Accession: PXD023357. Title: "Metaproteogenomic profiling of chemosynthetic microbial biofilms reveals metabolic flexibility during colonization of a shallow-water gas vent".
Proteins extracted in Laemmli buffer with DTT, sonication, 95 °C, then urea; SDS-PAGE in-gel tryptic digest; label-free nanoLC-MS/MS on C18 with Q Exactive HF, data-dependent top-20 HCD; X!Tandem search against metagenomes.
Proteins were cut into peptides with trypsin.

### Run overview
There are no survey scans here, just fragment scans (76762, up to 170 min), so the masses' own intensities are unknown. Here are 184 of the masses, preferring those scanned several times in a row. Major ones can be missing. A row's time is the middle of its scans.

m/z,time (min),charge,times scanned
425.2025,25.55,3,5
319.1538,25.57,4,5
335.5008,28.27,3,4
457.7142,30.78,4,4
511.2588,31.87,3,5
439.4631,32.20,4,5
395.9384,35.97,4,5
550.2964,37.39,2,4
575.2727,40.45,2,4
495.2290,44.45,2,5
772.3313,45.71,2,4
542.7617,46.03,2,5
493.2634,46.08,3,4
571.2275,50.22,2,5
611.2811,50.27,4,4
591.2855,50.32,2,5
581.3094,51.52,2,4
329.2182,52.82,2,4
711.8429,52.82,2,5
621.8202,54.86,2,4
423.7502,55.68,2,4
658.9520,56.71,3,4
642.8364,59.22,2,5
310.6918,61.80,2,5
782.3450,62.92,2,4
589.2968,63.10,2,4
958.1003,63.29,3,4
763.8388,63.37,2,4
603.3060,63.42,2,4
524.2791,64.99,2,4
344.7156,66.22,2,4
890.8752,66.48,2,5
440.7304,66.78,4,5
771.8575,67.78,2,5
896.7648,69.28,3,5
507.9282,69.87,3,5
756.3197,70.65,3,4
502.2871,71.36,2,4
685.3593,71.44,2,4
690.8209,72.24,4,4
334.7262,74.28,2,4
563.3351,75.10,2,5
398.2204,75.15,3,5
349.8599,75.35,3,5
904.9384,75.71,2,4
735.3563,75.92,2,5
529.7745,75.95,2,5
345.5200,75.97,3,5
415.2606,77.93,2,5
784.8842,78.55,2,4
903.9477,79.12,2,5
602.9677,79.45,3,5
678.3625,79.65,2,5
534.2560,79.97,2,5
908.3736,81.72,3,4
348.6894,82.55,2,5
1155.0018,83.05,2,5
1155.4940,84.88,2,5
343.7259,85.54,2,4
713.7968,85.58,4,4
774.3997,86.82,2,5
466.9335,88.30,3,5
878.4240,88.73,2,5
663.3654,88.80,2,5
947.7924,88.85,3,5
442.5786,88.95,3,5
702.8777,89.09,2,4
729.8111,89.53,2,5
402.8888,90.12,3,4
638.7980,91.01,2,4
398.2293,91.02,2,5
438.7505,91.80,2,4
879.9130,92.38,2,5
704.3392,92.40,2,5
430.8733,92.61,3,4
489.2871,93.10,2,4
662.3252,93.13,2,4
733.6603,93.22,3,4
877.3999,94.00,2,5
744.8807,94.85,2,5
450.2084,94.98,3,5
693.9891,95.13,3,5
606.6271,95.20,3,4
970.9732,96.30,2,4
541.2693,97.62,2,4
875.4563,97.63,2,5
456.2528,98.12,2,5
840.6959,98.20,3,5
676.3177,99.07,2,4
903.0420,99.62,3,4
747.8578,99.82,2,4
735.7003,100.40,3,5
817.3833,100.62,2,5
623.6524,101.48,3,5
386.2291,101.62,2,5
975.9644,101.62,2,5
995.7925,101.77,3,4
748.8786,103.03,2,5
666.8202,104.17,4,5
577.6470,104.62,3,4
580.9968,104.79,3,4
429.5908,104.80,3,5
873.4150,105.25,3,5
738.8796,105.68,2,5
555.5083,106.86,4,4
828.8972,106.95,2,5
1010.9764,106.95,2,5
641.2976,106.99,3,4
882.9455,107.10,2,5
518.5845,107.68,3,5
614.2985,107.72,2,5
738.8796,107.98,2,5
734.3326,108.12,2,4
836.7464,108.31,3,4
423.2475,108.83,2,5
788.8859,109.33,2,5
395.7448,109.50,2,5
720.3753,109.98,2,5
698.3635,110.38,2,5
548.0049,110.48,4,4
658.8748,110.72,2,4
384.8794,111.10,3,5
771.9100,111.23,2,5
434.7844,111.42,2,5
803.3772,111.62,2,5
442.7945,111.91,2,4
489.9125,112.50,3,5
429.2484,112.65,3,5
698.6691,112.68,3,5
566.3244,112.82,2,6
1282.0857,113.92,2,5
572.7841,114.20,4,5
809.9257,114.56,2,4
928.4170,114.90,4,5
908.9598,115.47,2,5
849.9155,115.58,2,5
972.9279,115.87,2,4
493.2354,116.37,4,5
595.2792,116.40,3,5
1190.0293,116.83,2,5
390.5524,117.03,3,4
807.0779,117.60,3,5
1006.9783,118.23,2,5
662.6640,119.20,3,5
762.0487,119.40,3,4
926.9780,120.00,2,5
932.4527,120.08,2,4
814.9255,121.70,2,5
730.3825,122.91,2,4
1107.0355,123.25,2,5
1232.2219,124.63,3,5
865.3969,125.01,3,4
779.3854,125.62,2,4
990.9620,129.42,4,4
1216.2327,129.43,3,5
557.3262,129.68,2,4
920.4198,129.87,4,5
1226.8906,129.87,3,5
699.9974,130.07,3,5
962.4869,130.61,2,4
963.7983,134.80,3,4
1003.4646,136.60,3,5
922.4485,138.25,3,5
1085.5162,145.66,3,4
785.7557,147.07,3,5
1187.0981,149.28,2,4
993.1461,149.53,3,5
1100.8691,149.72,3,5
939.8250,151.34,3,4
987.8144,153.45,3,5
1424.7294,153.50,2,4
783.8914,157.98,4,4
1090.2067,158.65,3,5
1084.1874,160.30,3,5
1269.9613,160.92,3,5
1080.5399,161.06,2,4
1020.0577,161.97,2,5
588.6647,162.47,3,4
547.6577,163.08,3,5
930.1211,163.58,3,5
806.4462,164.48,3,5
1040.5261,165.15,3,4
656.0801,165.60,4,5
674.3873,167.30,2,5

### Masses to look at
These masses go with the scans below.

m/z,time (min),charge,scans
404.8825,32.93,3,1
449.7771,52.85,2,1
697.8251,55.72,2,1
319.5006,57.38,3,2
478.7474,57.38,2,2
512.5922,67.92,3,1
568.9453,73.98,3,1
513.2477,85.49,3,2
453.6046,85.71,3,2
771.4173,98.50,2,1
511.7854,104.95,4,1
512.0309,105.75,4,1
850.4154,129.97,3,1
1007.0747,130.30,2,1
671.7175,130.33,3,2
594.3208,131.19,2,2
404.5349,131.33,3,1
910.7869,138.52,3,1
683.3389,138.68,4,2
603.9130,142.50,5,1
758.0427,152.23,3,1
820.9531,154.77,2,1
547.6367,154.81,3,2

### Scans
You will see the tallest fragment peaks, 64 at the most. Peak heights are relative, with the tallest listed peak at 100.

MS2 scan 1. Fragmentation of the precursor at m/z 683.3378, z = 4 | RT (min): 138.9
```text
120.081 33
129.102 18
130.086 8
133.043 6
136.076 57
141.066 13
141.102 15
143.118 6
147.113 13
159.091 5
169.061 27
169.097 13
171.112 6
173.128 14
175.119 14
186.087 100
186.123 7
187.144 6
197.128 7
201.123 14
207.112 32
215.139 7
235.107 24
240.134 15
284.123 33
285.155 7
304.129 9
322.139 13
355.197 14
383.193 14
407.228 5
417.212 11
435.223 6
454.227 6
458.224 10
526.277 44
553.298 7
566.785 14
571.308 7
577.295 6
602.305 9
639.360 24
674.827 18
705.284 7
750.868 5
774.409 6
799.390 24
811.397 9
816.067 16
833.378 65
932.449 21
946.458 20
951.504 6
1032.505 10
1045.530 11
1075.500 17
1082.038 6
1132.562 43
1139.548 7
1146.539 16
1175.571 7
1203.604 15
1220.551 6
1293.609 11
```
Hits:
1. ANVPADVAEKDKAQFAEFC[+57.0215]IGFFR: very strong, 99%
Identified fragments: 186.087 -> b2 | 526.277 -> y4 | 120.081 -> imm(F) | 284.123 -> internal PAD | 169.061 -> b2-NH3 | 639.360 -> y5 | 799.390 -> y6 | 946.458 -> y7 | 1075.500 -> y8 | 816.067 -> y21^3 | 1146.539 -> y9 | 383.193 -> internal VPAD | 175.119 -> y1 | 1293.609 -> y10 | 1032.505 -> y17^2 | 285.155 -> b3 | 1139.548 -> y19^2 | 1082.038 -> y18^2 | 133.043 -> imm(C(cam)) | 454.227 -> internal PADVA

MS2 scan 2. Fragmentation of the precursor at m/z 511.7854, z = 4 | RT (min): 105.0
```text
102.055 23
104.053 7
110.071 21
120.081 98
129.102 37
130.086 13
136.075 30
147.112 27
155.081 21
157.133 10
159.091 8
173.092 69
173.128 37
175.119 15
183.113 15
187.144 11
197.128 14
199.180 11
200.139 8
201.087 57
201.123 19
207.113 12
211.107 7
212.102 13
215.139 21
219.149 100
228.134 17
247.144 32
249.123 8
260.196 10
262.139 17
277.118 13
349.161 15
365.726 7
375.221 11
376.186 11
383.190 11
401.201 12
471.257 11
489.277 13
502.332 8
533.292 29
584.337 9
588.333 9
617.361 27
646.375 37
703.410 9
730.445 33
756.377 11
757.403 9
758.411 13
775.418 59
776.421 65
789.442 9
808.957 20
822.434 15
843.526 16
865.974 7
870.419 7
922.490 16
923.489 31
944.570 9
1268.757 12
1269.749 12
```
Hits:
1. AEINPNHPNLTILDNKIK: very strong, 99%
Identified fragments: 173.092 -> a2 | 201.087 -> b2 | 129.102 -> y1-H2O | 730.445 -> y6 | 617.361 -> y5 | 147.112 -> y1 | 102.055 -> imm(E) | 110.071 -> imm(H) | 808.957 -> y14^2 | 843.526 -> y7 | 349.161 -> internal PNH | 130.086 -> y1-NH3 | 1268.757 -> y11 | 471.257 -> internal LDNK | 260.196 -> y2 | 703.410 -> y12^2 | 944.570 -> y8 | 502.332 -> y4 | 365.726 -> y6^2 | 865.974 -> y15^2

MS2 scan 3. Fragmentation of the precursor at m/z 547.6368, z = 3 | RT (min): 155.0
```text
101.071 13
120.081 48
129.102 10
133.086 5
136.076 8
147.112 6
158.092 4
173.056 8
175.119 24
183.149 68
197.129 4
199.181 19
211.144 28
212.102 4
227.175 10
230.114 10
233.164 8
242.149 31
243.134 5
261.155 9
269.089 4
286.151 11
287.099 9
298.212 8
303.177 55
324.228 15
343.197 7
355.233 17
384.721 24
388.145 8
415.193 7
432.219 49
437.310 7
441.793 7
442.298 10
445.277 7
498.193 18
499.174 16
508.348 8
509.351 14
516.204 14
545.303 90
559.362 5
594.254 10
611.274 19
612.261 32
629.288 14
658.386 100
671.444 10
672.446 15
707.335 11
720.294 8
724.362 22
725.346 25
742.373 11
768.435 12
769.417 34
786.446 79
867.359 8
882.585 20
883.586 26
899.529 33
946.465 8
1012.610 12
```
Hits:
1. DGNTGAILIQLLEQR: very strong, 99%
Identified fragments: 658.386 -> y5 | 545.303 -> y4 | 786.446 -> y6 | 303.177 -> y2 | 432.219 -> y3 | 769.417 -> y6-NH3 | 899.529 -> y7 | 612.261 -> b7-NH3 | 242.149 -> internal IQ | 725.346 -> b8-NH3 | 384.721 -> y6-H2O^2 | 175.119 -> y1 | 724.362 -> b8-H2O | 611.274 -> b7-H2O | 199.181 -> internal IL-CO | 498.193 -> b6-H2O | 355.233 -> internal LIQ | 499.174 -> b6-NH3 | 516.204 -> b6 | 629.288 -> b7 | 101.071 -> imm(Q) | 1012.610 -> y8 | 768.435 -> y6-H2O | 286.151 -> y2-NH3 | 742.373 -> b8 | 230.114 -> internal TGA | 227.175 -> internal IL | 287.099 -> b3 | 298.212 -> internal AIL | 388.145 -> b4 | 173.056 -> b2 | 343.197 -> internal TGAI | 415.193 -> y3-NH3 | 243.134 -> internal LE | 212.102 -> internal TGA-H2O | 269.089 -> b3-H2O | 158.092 -> y1-NH3

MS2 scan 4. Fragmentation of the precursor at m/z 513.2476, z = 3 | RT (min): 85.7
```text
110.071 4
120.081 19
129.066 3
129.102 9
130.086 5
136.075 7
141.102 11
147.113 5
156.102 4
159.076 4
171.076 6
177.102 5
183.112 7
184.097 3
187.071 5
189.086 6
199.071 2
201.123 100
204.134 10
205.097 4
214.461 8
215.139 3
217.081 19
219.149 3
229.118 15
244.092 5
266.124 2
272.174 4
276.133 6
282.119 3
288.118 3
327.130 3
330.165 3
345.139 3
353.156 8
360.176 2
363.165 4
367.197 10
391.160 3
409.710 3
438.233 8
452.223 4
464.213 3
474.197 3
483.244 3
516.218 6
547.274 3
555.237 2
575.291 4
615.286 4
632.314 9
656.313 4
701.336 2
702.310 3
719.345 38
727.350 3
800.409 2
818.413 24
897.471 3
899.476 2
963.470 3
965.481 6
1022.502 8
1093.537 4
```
Hits:
1. DLSEAGFVSGHAYGK: very strong, 99%
Identified fragments: 201.123 -> a2 | 719.345 -> y7 | 818.413 -> y8 | 217.081 -> internal SE | 120.081 -> imm(F) | 229.118 -> b2 | 204.134 -> y2 | 367.197 -> y3 | 129.102 -> y1-H2O | 632.314 -> y6 | 438.233 -> y4 | 1022.502 -> y10 | 353.156 -> internal SGHA | 136.075 -> imm(Y) | 965.481 -> y9 | 189.086 -> internal SE-CO | 276.133 -> internal AGF | 177.102 -> internal GF-CO | 130.086 -> y1-NH3 | 147.113 -> y1 | 575.291 -> y5 | 205.097 -> internal GF | 1093.537 -> y11 | 110.071 -> imm(H) | 615.286 -> y6-NH3 | 282.119 -> internal SGH | 547.274 -> y11^2 | 702.310 -> b7-H2O | 288.118 -> internal SEA | 345.139 -> internal SEAG | 330.165 -> internal LSE | 483.244 -> y9^2 | 409.710 -> y8^2 | 129.066 -> internal AG | 555.237 -> b6-H2O | 360.176 -> y7^2 | 199.071 -> internal SE-H2O | 701.336 -> y7-H2O | 800.409 -> y8-H2O | 266.124 -> internal GHA

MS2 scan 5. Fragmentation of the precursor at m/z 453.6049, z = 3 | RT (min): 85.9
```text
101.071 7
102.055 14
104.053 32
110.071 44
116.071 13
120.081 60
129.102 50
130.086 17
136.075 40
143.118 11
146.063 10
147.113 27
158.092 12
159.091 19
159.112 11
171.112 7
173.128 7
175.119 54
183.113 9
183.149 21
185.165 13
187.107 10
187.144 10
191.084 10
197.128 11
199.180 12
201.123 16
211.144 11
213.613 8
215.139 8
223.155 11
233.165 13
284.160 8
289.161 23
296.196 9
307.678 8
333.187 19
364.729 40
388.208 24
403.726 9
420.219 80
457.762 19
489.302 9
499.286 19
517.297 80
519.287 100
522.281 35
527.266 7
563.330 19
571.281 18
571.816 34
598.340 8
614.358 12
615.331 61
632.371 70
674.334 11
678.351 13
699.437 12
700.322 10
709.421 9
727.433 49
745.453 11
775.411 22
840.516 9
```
Hits:
1. KTSSIPIIVSSAR: very strong, 99%
Identified fragments: 519.287 -> y5 | 420.219 -> y4 | 517.297 -> b5 | 632.371 -> y6 | 175.119 -> y1 | 727.433 -> b7 | 499.286 -> b5-H2O | 333.187 -> y3 | 158.092 -> y1-NH3 | 699.437 -> a7 | 745.453 -> y7 | 840.516 -> b8 | 709.421 -> b7-H2O | 489.302 -> a5 | 307.678 -> b6^2

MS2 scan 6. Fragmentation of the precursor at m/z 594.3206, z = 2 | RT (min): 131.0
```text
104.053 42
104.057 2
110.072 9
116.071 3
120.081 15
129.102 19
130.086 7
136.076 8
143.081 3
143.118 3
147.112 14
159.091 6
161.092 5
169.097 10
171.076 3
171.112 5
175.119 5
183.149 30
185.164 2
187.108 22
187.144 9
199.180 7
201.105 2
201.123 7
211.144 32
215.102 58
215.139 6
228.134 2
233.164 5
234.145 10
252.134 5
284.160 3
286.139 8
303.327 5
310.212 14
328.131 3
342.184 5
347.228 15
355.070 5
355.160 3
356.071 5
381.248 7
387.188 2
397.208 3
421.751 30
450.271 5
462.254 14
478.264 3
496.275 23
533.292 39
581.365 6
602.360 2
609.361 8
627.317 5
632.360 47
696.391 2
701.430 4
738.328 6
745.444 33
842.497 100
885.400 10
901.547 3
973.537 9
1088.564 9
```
Hits:
1. VDMPLVADLSK: very strong, 99%
Identified fragments: 842.497 -> y8 | 215.102 -> b2 | 632.360 -> y6 | 104.053 -> imm(M) | 533.292 -> y5 | 745.444 -> y7 | 211.144 -> internal PL | 421.751 -> y8^2 | 183.149 -> internal PL-CO | 496.275 -> internal PLVAD | 187.108 -> a2 | 129.102 -> y1-H2O | 347.228 -> y3 | 310.212 -> internal PLV | 147.112 -> y1 | 462.254 -> y4 | 234.145 -> y2 | 973.537 -> y9 | 1088.564 -> y10 | 286.139 -> internal VAD | 609.361 -> internal PLVADL | 130.086 -> y1-NH3 | 201.123 -> internal LS | 381.248 -> internal PLVA | 171.112 -> internal VA | 342.184 -> internal MPL | 143.118 -> internal VA-CO | 478.264 -> y9-H2O^2 | 328.131 -> b3-H2O | 387.188 -> internal ADLS

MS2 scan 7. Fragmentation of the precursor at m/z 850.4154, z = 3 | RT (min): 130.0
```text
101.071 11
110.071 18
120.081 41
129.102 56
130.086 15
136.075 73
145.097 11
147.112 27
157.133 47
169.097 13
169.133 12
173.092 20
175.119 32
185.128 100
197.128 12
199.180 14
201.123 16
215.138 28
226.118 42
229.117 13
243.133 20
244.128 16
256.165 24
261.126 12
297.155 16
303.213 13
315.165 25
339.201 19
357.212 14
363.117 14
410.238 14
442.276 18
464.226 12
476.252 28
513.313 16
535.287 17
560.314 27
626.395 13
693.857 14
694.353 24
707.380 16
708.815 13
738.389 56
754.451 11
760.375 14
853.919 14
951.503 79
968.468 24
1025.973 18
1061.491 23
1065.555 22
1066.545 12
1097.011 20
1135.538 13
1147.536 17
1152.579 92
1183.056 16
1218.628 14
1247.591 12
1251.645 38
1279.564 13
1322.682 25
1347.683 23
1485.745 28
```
Hits:
1. IAATAADTEGYYAVSNPFFGAEKR: very strong, 99%
Identified fragments: 185.128 -> b2 | 1152.579 -> y10 | 951.503 -> y8 | 136.075 -> imm(Y) | 157.133 -> a2 | 226.118 -> internal AAT-H2O | 120.081 -> imm(F) | 1251.645 -> y11 | 175.119 -> y1 | 476.252 -> y8^2 | 1485.745 -> y13 | 560.314 -> y5 | 1322.682 -> y12 | 315.165 -> internal AATA | 256.165 -> b3 | 968.468 -> y17^2 | 1061.491 -> y19^2 | 1097.011 -> y20^2 | 173.092 -> internal AT | 339.201 -> b4-H2O | 1025.973 -> y18^2 | 1147.536 -> y21^2 | 707.380 -> y6 | 244.128 -> internal AAT | 1183.056 -> y22^2 | 410.238 -> b5-H2O | 357.212 -> b4 | 303.213 -> y2 | 145.097 -> internal AT-CO

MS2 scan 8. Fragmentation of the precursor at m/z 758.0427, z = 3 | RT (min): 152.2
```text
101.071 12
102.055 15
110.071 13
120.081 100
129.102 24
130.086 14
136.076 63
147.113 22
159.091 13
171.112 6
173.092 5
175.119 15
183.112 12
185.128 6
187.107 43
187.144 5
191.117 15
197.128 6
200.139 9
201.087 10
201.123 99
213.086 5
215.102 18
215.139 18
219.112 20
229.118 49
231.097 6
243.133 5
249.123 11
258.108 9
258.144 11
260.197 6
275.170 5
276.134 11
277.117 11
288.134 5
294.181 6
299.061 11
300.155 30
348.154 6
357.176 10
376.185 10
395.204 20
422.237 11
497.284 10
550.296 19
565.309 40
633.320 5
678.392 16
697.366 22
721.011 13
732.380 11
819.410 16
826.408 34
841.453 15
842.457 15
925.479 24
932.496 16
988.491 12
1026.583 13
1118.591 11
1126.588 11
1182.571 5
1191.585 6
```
Hits:
1. DVFTGIGAEVTEQVEFGAFQK: very strong, 99%
Identified fragments: 120.081 -> imm(F) | 187.107 -> a2 | 826.408 -> y7 | 300.155 -> internal AEV | 925.479 -> y8 | 129.102 -> y1-H2O | 147.113 -> y1 | 697.366 -> y6 | 550.296 -> y5 | 215.102 -> b2 | 102.055 -> imm(E) | 130.086 -> y1-NH3 | 101.071 -> imm(Q) | 258.144 -> y2-NH3 | 422.237 -> y3 | 276.134 -> internal FGA | 357.176 -> internal EQV | 376.185 -> internal VEF | 258.108 -> internal GAE | 633.320 -> b6 | 275.170 -> y2 | 1182.571 -> y10

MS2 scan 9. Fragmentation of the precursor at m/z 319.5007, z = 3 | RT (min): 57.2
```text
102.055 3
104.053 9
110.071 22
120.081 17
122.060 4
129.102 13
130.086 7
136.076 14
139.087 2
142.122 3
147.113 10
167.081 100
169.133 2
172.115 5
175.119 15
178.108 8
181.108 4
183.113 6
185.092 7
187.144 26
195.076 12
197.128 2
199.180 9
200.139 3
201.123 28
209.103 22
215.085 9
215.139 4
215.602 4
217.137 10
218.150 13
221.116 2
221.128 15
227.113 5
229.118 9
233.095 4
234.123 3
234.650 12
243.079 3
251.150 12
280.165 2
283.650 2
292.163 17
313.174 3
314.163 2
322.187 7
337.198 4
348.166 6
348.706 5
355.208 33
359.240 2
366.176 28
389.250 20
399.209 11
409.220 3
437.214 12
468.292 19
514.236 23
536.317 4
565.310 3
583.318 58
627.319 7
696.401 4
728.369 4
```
Hits:
1. EMIDLHAK: very strong, 99%
Identified fragments: 583.318 -> y5 | 355.208 -> y3 | 201.123 -> y2-NH3 | 366.176 -> internal DLH | 110.071 -> imm(H) | 468.292 -> y4 | 292.163 -> y5^2 | 218.150 -> y2 | 129.102 -> y1-H2O | 234.650 -> y4^2 | 437.214 -> internal DLHA | 147.113 -> y1 | 104.053 -> imm(M) | 178.108 -> y3^2 | 130.086 -> y1-NH3 | 322.187 -> internal LHA | 348.706 -> y6^2 | 233.095 -> a2 | 696.401 -> y6 | 337.198 -> y3-H2O | 565.310 -> y5-H2O | 243.079 -> b2-H2O | 200.139 -> y2-H2O | 102.055 -> a1 | 283.650 -> y5-NH3^2

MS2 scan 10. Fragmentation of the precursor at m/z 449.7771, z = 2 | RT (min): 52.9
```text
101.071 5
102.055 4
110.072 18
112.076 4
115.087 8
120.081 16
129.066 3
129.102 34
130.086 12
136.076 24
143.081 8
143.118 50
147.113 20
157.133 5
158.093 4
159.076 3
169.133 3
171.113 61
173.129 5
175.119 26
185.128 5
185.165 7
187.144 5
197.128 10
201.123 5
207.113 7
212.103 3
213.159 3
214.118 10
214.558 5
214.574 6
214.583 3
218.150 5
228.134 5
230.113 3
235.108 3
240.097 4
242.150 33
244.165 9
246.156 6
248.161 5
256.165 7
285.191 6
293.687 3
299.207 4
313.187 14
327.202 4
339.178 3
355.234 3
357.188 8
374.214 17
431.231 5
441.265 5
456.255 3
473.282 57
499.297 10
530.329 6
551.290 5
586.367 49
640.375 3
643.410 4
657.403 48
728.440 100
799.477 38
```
Hits:
1. VAAAIVQAR: very strong, 99%
Identified fragments: 728.440 -> y7 | 171.113 -> b2 | 473.282 -> y4 | 143.118 -> a2 | 586.367 -> y5 | 657.403 -> y6 | 799.477 -> y8 | 242.150 -> b3 | 175.119 -> y1 | 374.214 -> y3 | 313.187 -> b4 | 214.118 -> internal AAA | 143.081 -> internal AA | 115.087 -> internal AA-CO | 357.188 -> y3-NH3 | 185.165 -> internal IV-CO | 256.165 -> internal AAI | 285.191 -> a4 | 246.156 -> y2 | 441.265 -> p-NH3^2 | 185.128 -> internal AI | 157.133 -> internal AI-CO | 101.071 -> imm(Q) | 228.134 -> internal VQ | 158.093 -> y1-NH3 | 327.202 -> internal AAAI | 213.159 -> internal IV | 456.255 -> y4-NH3 | 355.234 -> internal AAIV | 293.687 -> y5^2 | 640.375 -> y6-NH3

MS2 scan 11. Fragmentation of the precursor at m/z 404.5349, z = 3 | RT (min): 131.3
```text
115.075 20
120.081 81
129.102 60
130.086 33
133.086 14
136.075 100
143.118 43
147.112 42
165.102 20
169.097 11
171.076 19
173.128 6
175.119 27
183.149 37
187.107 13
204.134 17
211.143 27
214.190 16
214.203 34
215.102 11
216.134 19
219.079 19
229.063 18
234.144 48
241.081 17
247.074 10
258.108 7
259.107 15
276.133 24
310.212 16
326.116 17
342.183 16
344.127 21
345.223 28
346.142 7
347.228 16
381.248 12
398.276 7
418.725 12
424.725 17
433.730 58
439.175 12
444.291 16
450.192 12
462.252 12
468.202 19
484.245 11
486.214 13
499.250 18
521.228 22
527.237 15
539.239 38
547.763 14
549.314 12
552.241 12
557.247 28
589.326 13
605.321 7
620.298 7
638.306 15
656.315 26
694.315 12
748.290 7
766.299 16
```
Relative to scan 6, this peptide measures about 23.96 Da heavier. Recurring here: that scan's b2, y1, y2 and y3. Moved by the same mass, divided by the ion's charge: that scan's y4 to 486.214, y5 to 557.247, y6 to 656.315, y8^2 to 433.730.
Hits:
1. VDMPLVADLSK with an aluminium ion in place of three protons (+23.958 Da); the site is not settled: strong, 90%
Identified fragments: 129.102 -> y1-H2O | 433.730 -> y8^2 | 234.144 -> y2 | 147.112 -> y1 | 539.239 -> y5-H2O | 130.086 -> y1-NH3 | 557.247 -> y5 | 656.315 -> y6 | 344.127 -> internal DMP | 216.134 -> y2-H2O | 468.202 -> y4-H2O | 499.250 -> y9^2 | 424.725 -> y8-H2O^2 | 342.183 -> internal MPL | 347.228 -> y3 | 310.212 -> internal PLV | 638.306 -> y6-H2O | 547.763 -> y10-H2O^2 | 187.107 -> a2 | 486.214 -> y4 | 381.248 -> internal PLVA | 215.102 -> b2 | 346.142 -> b3

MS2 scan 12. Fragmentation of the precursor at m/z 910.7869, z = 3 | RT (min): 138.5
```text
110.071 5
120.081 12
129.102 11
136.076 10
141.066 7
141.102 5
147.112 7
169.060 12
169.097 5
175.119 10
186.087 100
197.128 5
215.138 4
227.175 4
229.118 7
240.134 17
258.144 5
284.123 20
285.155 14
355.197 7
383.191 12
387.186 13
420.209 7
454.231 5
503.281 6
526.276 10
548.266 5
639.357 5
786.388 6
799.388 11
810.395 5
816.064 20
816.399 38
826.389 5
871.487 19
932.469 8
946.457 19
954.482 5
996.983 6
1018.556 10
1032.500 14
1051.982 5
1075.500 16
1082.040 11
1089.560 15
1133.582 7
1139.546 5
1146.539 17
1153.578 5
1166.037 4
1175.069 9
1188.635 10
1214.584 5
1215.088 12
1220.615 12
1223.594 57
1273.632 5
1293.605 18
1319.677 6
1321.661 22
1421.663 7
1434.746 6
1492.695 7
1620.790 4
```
The same neutral mass as scan 1, in a different charge state and at about the same time. The peaks in common include that scan's y7, y8, y9, y10, y17^2, y18^2, y19^2 and y21^3.
Hits:
1. ANVPADVAEKDKAQFAEFC[+57.0215]IGFFR: very strong, 99%
Identified fragments: 186.087 -> b2 | 1223.594 -> y21^2 | 816.399 -> y21^3 13C | 284.123 -> internal PAD | 816.064 -> y21^3 | 946.457 -> y7 | 1293.605 -> y10 | 1146.539 -> y9 | 240.134 -> internal EK-H2O | 1075.500 -> y8 | 285.155 -> b3 | 1032.500 -> y17^2 | 383.191 -> internal VPAD | 1220.615 -> b12-H2O | 1215.088 -> y21-NH3^2 | 169.060 -> b2-NH3 | 120.081 -> imm(F) | 799.388 -> y6 | 1082.040 -> y18^2 | 526.276 -> y4 | 175.119 -> y1 | 1175.069 -> y20^2 | 932.469 -> y15^2 | 1492.695 -> y12 | 1421.663 -> y11 | 996.983 -> y16^2 | 169.097 -> internal PA | 1139.546 -> y19^2 | 454.231 -> internal PADVA | 258.144 -> internal EK | 141.102 -> internal PA-CO | 1214.584 -> y21-H2O^2 | 639.357 -> y5 | 197.128 -> internal VP | 1620.790 -> y13

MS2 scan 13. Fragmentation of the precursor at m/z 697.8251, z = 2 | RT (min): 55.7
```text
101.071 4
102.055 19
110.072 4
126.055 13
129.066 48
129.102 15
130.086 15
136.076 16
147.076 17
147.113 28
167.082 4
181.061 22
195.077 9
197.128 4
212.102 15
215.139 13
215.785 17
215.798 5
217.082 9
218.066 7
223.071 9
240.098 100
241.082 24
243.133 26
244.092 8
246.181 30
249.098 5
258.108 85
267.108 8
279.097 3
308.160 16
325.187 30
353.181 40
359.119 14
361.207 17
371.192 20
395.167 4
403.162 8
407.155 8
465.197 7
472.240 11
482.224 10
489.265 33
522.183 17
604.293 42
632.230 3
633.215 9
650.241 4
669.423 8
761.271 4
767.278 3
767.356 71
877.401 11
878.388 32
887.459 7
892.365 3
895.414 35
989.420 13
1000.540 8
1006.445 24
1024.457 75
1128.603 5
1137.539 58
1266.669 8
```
Hits:
1. EQIEQYDQDVK: very strong, 99%
Identified fragments: 240.098 -> b2-H2O | 258.108 -> b2 | 1024.457 -> y8 | 767.356 -> y6 | 1137.539 -> y9 | 604.293 -> y5 | 353.181 -> b3-H2O | 895.414 -> y7 | 489.265 -> y4 | 878.388 -> y7-NH3 | 246.181 -> y2 | 147.113 -> y1 | 243.133 -> internal IE | 241.082 -> b2-NH3 | 1006.445 -> y8-H2O | 371.192 -> b3 | 102.055 -> a1 | 361.207 -> y3 | 522.183 -> internal YDQD | 136.076 -> imm(Y) | 130.086 -> y1-NH3 | 129.102 -> y1-H2O | 359.119 -> internal DQD | 215.139 -> internal IE-CO | 877.401 -> y7-H2O | 472.240 -> y4-NH3 | 482.224 -> b4-H2O | 244.092 -> internal DQ | 407.155 -> internal QYD | 101.071 -> imm(Q) | 279.097 -> internal YD

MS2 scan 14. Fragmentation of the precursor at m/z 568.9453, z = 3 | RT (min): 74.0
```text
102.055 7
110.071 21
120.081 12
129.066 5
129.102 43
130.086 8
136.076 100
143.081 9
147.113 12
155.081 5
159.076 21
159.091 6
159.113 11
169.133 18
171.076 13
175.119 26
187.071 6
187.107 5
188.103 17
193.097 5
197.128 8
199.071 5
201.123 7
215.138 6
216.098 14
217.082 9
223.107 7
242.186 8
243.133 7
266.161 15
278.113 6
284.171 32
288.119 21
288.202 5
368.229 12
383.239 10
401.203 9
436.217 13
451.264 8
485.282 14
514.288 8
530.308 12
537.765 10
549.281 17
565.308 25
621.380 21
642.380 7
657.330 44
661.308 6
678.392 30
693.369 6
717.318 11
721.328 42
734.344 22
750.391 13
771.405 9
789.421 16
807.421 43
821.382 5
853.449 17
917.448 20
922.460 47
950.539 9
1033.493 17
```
Hits:
1. KSYGPSNYGGYFVHK with an M+1 precursor: very strong, 99%
Identified fragments: 136.076 -> imm(Y) | 129.102 -> y1-H2O | 807.421 -> y7 | 284.171 -> y2 | 734.344 -> b7 | 110.071 -> imm(H) | 266.161 -> y2-H2O | 436.217 -> b4 | 750.391 -> y6 | 530.308 -> y4 | 120.081 -> imm(F) | 147.113 -> y1 | 717.318 -> b7-NH3 | 383.239 -> y3 | 130.086 -> y1-NH3 | 278.113 -> internal YGG | 693.369 -> y5

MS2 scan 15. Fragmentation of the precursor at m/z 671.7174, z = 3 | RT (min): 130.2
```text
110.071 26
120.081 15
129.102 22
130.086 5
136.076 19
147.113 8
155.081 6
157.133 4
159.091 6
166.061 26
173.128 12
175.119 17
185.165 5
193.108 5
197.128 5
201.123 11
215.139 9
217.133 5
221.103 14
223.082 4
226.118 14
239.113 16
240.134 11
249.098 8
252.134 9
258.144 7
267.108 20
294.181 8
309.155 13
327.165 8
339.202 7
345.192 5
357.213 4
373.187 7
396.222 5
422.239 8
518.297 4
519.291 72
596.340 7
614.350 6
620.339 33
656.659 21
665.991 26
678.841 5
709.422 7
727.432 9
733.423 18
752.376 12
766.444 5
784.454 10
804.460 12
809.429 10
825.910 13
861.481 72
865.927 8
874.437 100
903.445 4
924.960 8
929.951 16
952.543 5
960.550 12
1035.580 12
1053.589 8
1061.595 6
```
Hits:
1. EKGVTVIGPATVGAITPGAFK: very strong, 98%
Identified fragments: 861.481 -> y9 | 519.291 -> y5 | 620.339 -> y6 | 129.102 -> y1-H2O | 733.423 -> y7 | 120.081 -> imm(F) | 226.118 -> internal GPA | 804.460 -> y8 | 173.128 -> internal VT-CO | 1035.580 -> b11-H2O | 960.550 -> y10 | 240.134 -> b2-H2O | 201.123 -> internal VT | 784.454 -> b8 | 727.432 -> b7 | 215.139 -> internal IT | 147.113 -> y1 | 294.181 -> y2 | 327.165 -> internal GPAT | 1053.589 -> b11 | 422.239 -> y4 | 373.187 -> internal PGAF | 596.340 -> b6-H2O | 258.144 -> b2 | 709.422 -> b7-H2O | 339.202 -> internal IGPA | 614.350 -> b6 | 155.081 -> internal GP | 1061.595 -> y11 | 197.128 -> internal IT-H2O | 130.086 -> y1-NH3 | 952.543 -> b10 | 396.222 -> b4-H2O | 766.444 -> b8-H2O | 518.297 -> b11-H2O^2 | 357.213 -> internal GVTV

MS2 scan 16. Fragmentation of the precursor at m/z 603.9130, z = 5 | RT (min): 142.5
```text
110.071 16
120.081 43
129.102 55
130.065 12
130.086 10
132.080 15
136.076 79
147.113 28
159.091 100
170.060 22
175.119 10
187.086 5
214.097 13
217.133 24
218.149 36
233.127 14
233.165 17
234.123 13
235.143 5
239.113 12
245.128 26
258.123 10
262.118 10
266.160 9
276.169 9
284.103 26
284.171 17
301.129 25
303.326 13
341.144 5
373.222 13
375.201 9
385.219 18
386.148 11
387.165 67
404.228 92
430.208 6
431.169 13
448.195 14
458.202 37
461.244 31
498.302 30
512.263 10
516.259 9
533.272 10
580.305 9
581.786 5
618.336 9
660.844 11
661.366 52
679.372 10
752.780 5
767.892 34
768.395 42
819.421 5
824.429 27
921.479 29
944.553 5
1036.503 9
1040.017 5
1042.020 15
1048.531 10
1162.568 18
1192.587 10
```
Hits:
1. WNFLPFKPGLVGGHC[+57.0215]IGVDPYYLTHK: strong, 90%
Identified fragments: 159.091 -> imm(W) | 136.076 -> imm(Y) | 129.102 -> y1-H2O | 661.366 -> y5 | 120.081 -> imm(F) | 461.244 -> y7^2 | 498.302 -> y4 | 921.479 -> y7 | 147.113 -> y1 | 824.429 -> y6 | 284.103 -> b2-NH3 | 245.128 -> internal PF | 301.129 -> b2 | 217.133 -> internal PF-CO | 385.219 -> y3 | 284.171 -> y2 | 110.071 -> imm(H) | 1042.020 -> y19^2 | 448.195 -> b3 | 373.222 -> internal PFK | 431.169 -> b3-NH3 | 234.123 -> internal NF-CO | 239.113 -> internal TH | 262.118 -> internal NF | 130.086 -> y1-NH3 | 1192.587 -> y10 | 276.169 -> internal FK | 266.160 -> y2-H2O | 375.201 -> internal NFL | 1036.503 -> y8 | 430.208 -> internal C[+57.0215]IGV

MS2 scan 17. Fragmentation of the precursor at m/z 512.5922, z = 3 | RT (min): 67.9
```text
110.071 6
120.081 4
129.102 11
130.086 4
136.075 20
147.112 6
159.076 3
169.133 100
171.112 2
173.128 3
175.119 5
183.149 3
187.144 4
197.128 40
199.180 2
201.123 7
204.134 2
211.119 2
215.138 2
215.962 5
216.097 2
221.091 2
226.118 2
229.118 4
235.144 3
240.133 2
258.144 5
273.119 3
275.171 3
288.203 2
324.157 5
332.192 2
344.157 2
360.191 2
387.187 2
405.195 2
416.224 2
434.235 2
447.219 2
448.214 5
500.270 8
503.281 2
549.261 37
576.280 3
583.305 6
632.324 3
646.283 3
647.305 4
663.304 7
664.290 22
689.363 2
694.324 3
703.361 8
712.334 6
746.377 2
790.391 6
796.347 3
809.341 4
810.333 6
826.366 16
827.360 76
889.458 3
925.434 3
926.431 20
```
Hits:
1. KEELM[+15.9949]VSAEDLQK: strong, 90%
Identified fragments: 129.102 -> y1-H2O | 500.270 -> b4 | 703.361 -> y6 | 147.112 -> y1 | 790.391 -> y7 | 583.305 -> b5-CH4SO | 324.157 -> b5^2 | 258.144 -> b2 | 647.305 -> b5 | 130.086 -> y1-NH3 | 632.324 -> y5 | 275.171 -> y2 | 889.458 -> y8 | 746.377 -> b6 | 503.281 -> y4 | 240.133 -> b2-H2O | 387.187 -> b3

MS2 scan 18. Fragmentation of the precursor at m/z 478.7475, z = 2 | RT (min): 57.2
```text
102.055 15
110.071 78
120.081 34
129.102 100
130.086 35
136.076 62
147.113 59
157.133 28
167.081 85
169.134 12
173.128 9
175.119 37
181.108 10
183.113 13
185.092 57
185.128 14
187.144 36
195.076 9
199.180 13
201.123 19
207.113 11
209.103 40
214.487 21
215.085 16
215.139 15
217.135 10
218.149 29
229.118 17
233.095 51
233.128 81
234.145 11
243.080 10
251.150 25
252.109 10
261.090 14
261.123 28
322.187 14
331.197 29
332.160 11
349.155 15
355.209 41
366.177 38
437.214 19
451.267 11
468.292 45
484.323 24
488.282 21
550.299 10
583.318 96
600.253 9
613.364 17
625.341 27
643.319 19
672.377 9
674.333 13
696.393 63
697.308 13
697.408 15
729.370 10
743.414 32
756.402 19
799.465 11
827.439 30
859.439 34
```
The same neutral mass as scan 9, in a different charge state and at about the same time. The peaks in common include that scan's y1, y2, y3, y4 and y5.
Hits:
1. EMIDLHAK: very strong, 99%
Identified fragments: 129.102 -> y1-H2O | 583.318 -> y5 | 110.071 -> imm(H) | 147.113 -> y1 | 233.095 -> a2 | 468.292 -> y4 | 355.209 -> y3 | 366.177 -> internal DLH | 130.086 -> y1-NH3 | 827.439 -> y7 | 218.149 -> y2 | 437.214 -> internal DLHA | 201.123 -> y2-NH3 | 102.055 -> a1 | 322.187 -> internal LHA | 261.090 -> b2 | 451.267 -> y4-NH3 | 243.080 -> b2-H2O

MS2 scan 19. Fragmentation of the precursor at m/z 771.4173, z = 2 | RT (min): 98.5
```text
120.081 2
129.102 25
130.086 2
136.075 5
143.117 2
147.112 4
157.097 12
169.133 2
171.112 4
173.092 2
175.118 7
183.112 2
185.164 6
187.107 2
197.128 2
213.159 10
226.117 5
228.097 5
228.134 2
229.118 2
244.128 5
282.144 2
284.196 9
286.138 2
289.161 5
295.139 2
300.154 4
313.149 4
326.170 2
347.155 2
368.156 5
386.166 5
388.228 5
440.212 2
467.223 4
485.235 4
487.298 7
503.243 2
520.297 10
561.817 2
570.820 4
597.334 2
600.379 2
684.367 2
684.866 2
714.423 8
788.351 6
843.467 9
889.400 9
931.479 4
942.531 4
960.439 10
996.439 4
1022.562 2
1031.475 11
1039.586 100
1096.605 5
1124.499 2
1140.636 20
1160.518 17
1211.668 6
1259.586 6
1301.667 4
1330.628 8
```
Hits: no confident match
Some peaks fit a peptide that may have been co-isolated: VLAVEAATGTEYYR (2+), giving 175.118 -> y1 | 213.159 -> b2 | 284.196 -> b3 | 889.400 -> y7 | 960.439 -> y8 | 1031.475 -> y9 | 1160.518 -> y10 | 1259.586 -> y11 | 1330.628 -> y12

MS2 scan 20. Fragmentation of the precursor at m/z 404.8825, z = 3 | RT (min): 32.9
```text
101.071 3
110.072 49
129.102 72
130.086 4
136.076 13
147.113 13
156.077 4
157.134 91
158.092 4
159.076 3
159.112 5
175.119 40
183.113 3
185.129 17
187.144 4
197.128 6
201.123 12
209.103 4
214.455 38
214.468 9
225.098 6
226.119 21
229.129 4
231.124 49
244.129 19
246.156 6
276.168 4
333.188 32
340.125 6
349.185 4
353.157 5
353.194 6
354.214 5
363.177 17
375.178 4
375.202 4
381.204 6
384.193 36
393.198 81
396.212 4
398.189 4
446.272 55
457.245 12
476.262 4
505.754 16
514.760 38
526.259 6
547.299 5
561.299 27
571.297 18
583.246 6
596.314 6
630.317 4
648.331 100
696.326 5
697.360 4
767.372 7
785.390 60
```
Hits:
1. ALDKHSDLSAR: very strong, 99%
Identified fragments: 648.331 -> y6 | 157.134 -> a2 | 393.198 -> y7^2 | 785.390 -> y7 | 446.272 -> y4 | 110.072 -> imm(H) | 175.119 -> y1 | 514.760 -> y9^2 | 333.188 -> y3 | 561.299 -> y5 | 244.129 -> internal DK | 571.297 -> y10^2 | 185.129 -> b2 | 505.754 -> y9-H2O^2 | 457.245 -> y8^2 | 201.123 -> internal LS | 767.372 -> b7 | 340.125 -> internal HSD | 381.204 -> y10^3 | 225.098 -> internal HS | 353.194 -> internal KHS | 246.156 -> y2 | 547.299 -> b5-H2O | 158.092 -> y1-NH3 | 375.178 -> b7-H2O^2 | 630.317 -> y6-H2O | 229.129 -> y2-NH3 | 183.113 -> internal LS-H2O | 159.076 -> internal SA

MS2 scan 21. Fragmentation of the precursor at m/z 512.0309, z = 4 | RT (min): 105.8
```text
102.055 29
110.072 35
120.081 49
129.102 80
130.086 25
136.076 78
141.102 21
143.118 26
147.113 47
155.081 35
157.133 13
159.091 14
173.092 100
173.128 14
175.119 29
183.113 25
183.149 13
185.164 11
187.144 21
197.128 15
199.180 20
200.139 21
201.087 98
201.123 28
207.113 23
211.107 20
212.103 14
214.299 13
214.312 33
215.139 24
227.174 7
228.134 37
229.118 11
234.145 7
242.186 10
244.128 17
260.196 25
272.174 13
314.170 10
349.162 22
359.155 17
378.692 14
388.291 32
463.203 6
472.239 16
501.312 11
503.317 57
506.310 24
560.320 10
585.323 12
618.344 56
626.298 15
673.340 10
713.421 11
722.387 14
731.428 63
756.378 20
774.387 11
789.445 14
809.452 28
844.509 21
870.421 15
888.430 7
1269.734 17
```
Against scan 2, the neutral mass is about 0.98 Da heavier. Shared peaks include that scan's b2, y1 and y2. Moved by the same mass: scan 2's y4 to 503.317, y5 to 618.344, y6 to 731.428, y7 to 844.509, y11 to 1269.734.
Hits:
1. AEINPNHPNLTILDN[+0.9840]KIK: very strong, 98%
Identified fragments: 173.092 -> a2 | 201.087 -> b2 | 129.102 -> y1-H2O | 731.428 -> y6 | 503.317 -> y4 | 618.344 -> y5 | 147.113 -> y1 | 110.072 -> imm(H) | 388.291 -> y3 | 102.055 -> imm(E) | 809.452 -> y14^2 | 260.196 -> y2 | 130.086 -> y1-NH3 | 349.162 -> internal PNH | 844.509 -> y7 | 359.155 -> internal DN[+0.9840]K | 1269.734 -> y11 | 472.239 -> internal LDN[+0.9840]K | 713.421 -> y6-H2O | 242.186 -> y2-H2O | 314.170 -> b3 | 673.340 -> internal PNHPNL | 463.203 -> internal NPNH

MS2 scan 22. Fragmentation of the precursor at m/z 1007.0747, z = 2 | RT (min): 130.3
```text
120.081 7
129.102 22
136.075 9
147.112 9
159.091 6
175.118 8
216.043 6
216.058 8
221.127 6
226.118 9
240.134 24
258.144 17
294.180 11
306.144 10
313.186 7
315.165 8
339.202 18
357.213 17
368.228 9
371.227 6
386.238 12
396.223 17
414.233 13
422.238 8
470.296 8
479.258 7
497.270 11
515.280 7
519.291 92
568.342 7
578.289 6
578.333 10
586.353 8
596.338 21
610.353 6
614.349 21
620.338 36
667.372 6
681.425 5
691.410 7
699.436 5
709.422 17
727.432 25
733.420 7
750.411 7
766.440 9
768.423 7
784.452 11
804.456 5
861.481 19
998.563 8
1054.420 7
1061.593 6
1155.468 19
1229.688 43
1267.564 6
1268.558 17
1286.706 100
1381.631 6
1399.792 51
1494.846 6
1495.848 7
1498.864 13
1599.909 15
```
The same neutral mass as scan 15, at another charge and at about the same time. Recurring here: that scan's y2, y4, y5, y6, y7, y8, y9 and y11.
Hits:
1. EKGVTVIGPATVGAITPGAFK: very strong, 99%
Identified fragments: 1286.706 -> y14 | 519.291 -> y5 | 1399.792 -> y15 | 1229.688 -> y13 | 620.338 -> y6 | 727.432 -> b7 | 240.134 -> b2-H2O | 129.102 -> y1-H2O | 614.349 -> b6 | 596.338 -> b6-H2O | 861.481 -> y9 | 339.202 -> internal IGPA | 258.144 -> b2 | 709.422 -> b7-H2O | 396.223 -> b4-H2O | 357.213 -> internal GVTV | 1599.909 -> y17 | 414.233 -> b4 | 1498.864 -> y16 | 386.238 -> a4 | 784.452 -> b8 | 497.270 -> b5-H2O | 294.180 -> y2 | 766.440 -> b8-H2O | 147.112 -> y1 | 226.118 -> internal GPA | 586.353 -> a6 | 422.238 -> y4 | 315.165 -> b3 | 998.563 -> p-NH3^2 | 1495.848 -> b16 13C | 733.420 -> y7 | 120.081 -> imm(F) | 515.280 -> b5 | 1494.846 -> b16 | 371.227 -> internal TVIG | 1061.593 -> y11 | 699.436 -> a7 | 804.456 -> y8

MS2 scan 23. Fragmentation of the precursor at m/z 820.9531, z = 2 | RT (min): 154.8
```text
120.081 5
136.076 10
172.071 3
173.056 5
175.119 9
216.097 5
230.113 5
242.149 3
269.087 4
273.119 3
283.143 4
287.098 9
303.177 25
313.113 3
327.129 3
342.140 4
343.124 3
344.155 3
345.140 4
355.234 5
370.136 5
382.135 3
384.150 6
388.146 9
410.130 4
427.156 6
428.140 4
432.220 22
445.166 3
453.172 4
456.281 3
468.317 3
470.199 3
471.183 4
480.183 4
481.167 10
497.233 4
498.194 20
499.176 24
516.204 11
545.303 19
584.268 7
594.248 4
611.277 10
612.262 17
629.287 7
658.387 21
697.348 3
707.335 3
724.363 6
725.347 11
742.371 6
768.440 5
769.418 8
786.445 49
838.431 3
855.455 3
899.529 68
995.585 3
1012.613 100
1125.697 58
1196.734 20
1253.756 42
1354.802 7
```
The same neutral mass as scan 3, at another charge and at about the same time. The peaks in common include that scan's y1, y2, y3, y4, y5, y6, y7 and y8.
Hits:
1. DGNTGAILIQLLEQR: very strong, 99%
Identified fragments: 1012.613 -> y8 | 899.529 -> y7 | 1125.697 -> y9 | 786.445 -> y6 | 1253.756 -> y11 | 303.177 -> y2 | 499.176 -> b6-NH3 | 432.220 -> y3 | 658.387 -> y5 | 498.194 -> b6-H2O | 1196.734 -> y10 | 545.303 -> y4 | 612.262 -> b7-NH3 | 516.204 -> b6 | 725.347 -> b8-NH3 | 611.277 -> b7-H2O | 388.146 -> b4 | 175.119 -> y1 | 287.098 -> b3 | 769.418 -> y6-NH3 | 1354.802 -> y12 | 629.287 -> b7 | 742.371 -> b8 | 427.156 -> b5-H2O | 724.363 -> b8-H2O | 216.097 -> internal NT | 370.136 -> b4-H2O | 230.113 -> internal TGA | 355.234 -> internal LIQ | 173.056 -> b2 | 768.440 -> y6-H2O | 269.087 -> b3-H2O | 428.140 -> b5-NH3 | 468.317 -> internal ILIQ | 995.585 -> y8-NH3 | 242.149 -> internal IQ | 273.119 -> internal GNT | 172.071 -> internal GN | 445.166 -> b5 | 838.431 -> b9-NH3 | 344.155 -> internal NTGA | 855.455 -> b9

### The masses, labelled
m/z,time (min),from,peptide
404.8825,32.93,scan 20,ALDKHSDLSAR
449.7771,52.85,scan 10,VAAAIVQAR
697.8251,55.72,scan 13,EQIEQYDQDVK
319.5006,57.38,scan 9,EMIDLHAK
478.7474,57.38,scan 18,EMIDLHAK
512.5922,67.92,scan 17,KEELM[+15.9949]VSAEDLQK
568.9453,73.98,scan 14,KSYGPSNYGGYFVHK with an M+1 precursor
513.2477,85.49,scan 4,DLSEAGFVSGHAYGK
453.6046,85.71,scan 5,KTSSIPIIVSSAR
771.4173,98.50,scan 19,unknown
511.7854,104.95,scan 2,AEINPNHPNLTILDNKIK
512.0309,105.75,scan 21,AEINPNHPNLTILDN[+0.9840]KIK
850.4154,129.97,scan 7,IAATAADTEGYYAVSNPFFGAEKR
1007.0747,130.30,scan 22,EKGVTVIGPATVGAITPGAFK
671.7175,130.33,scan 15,EKGVTVIGPATVGAITPGAFK
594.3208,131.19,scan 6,VDMPLVADLSK
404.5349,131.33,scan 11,VDMPLVADLSK with an aluminium ion in place of three protons (+23.958 Da) (unlocalised)
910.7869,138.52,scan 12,ANVPADVAEKDKAQFAEFC[+57.0215]IGFFR
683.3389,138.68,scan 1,ANVPADVAEKDKAQFAEFC[+57.0215]IGFFR
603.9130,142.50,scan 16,WNFLPFKPGLVGGHC[+57.0215]IGVDPYYLTHK
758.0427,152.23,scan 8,DVFTGIGAEVTEQVEFGAFQK
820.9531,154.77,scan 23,DGNTGAILIQLLEQR
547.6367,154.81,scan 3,DGNTGAILIQLLEQR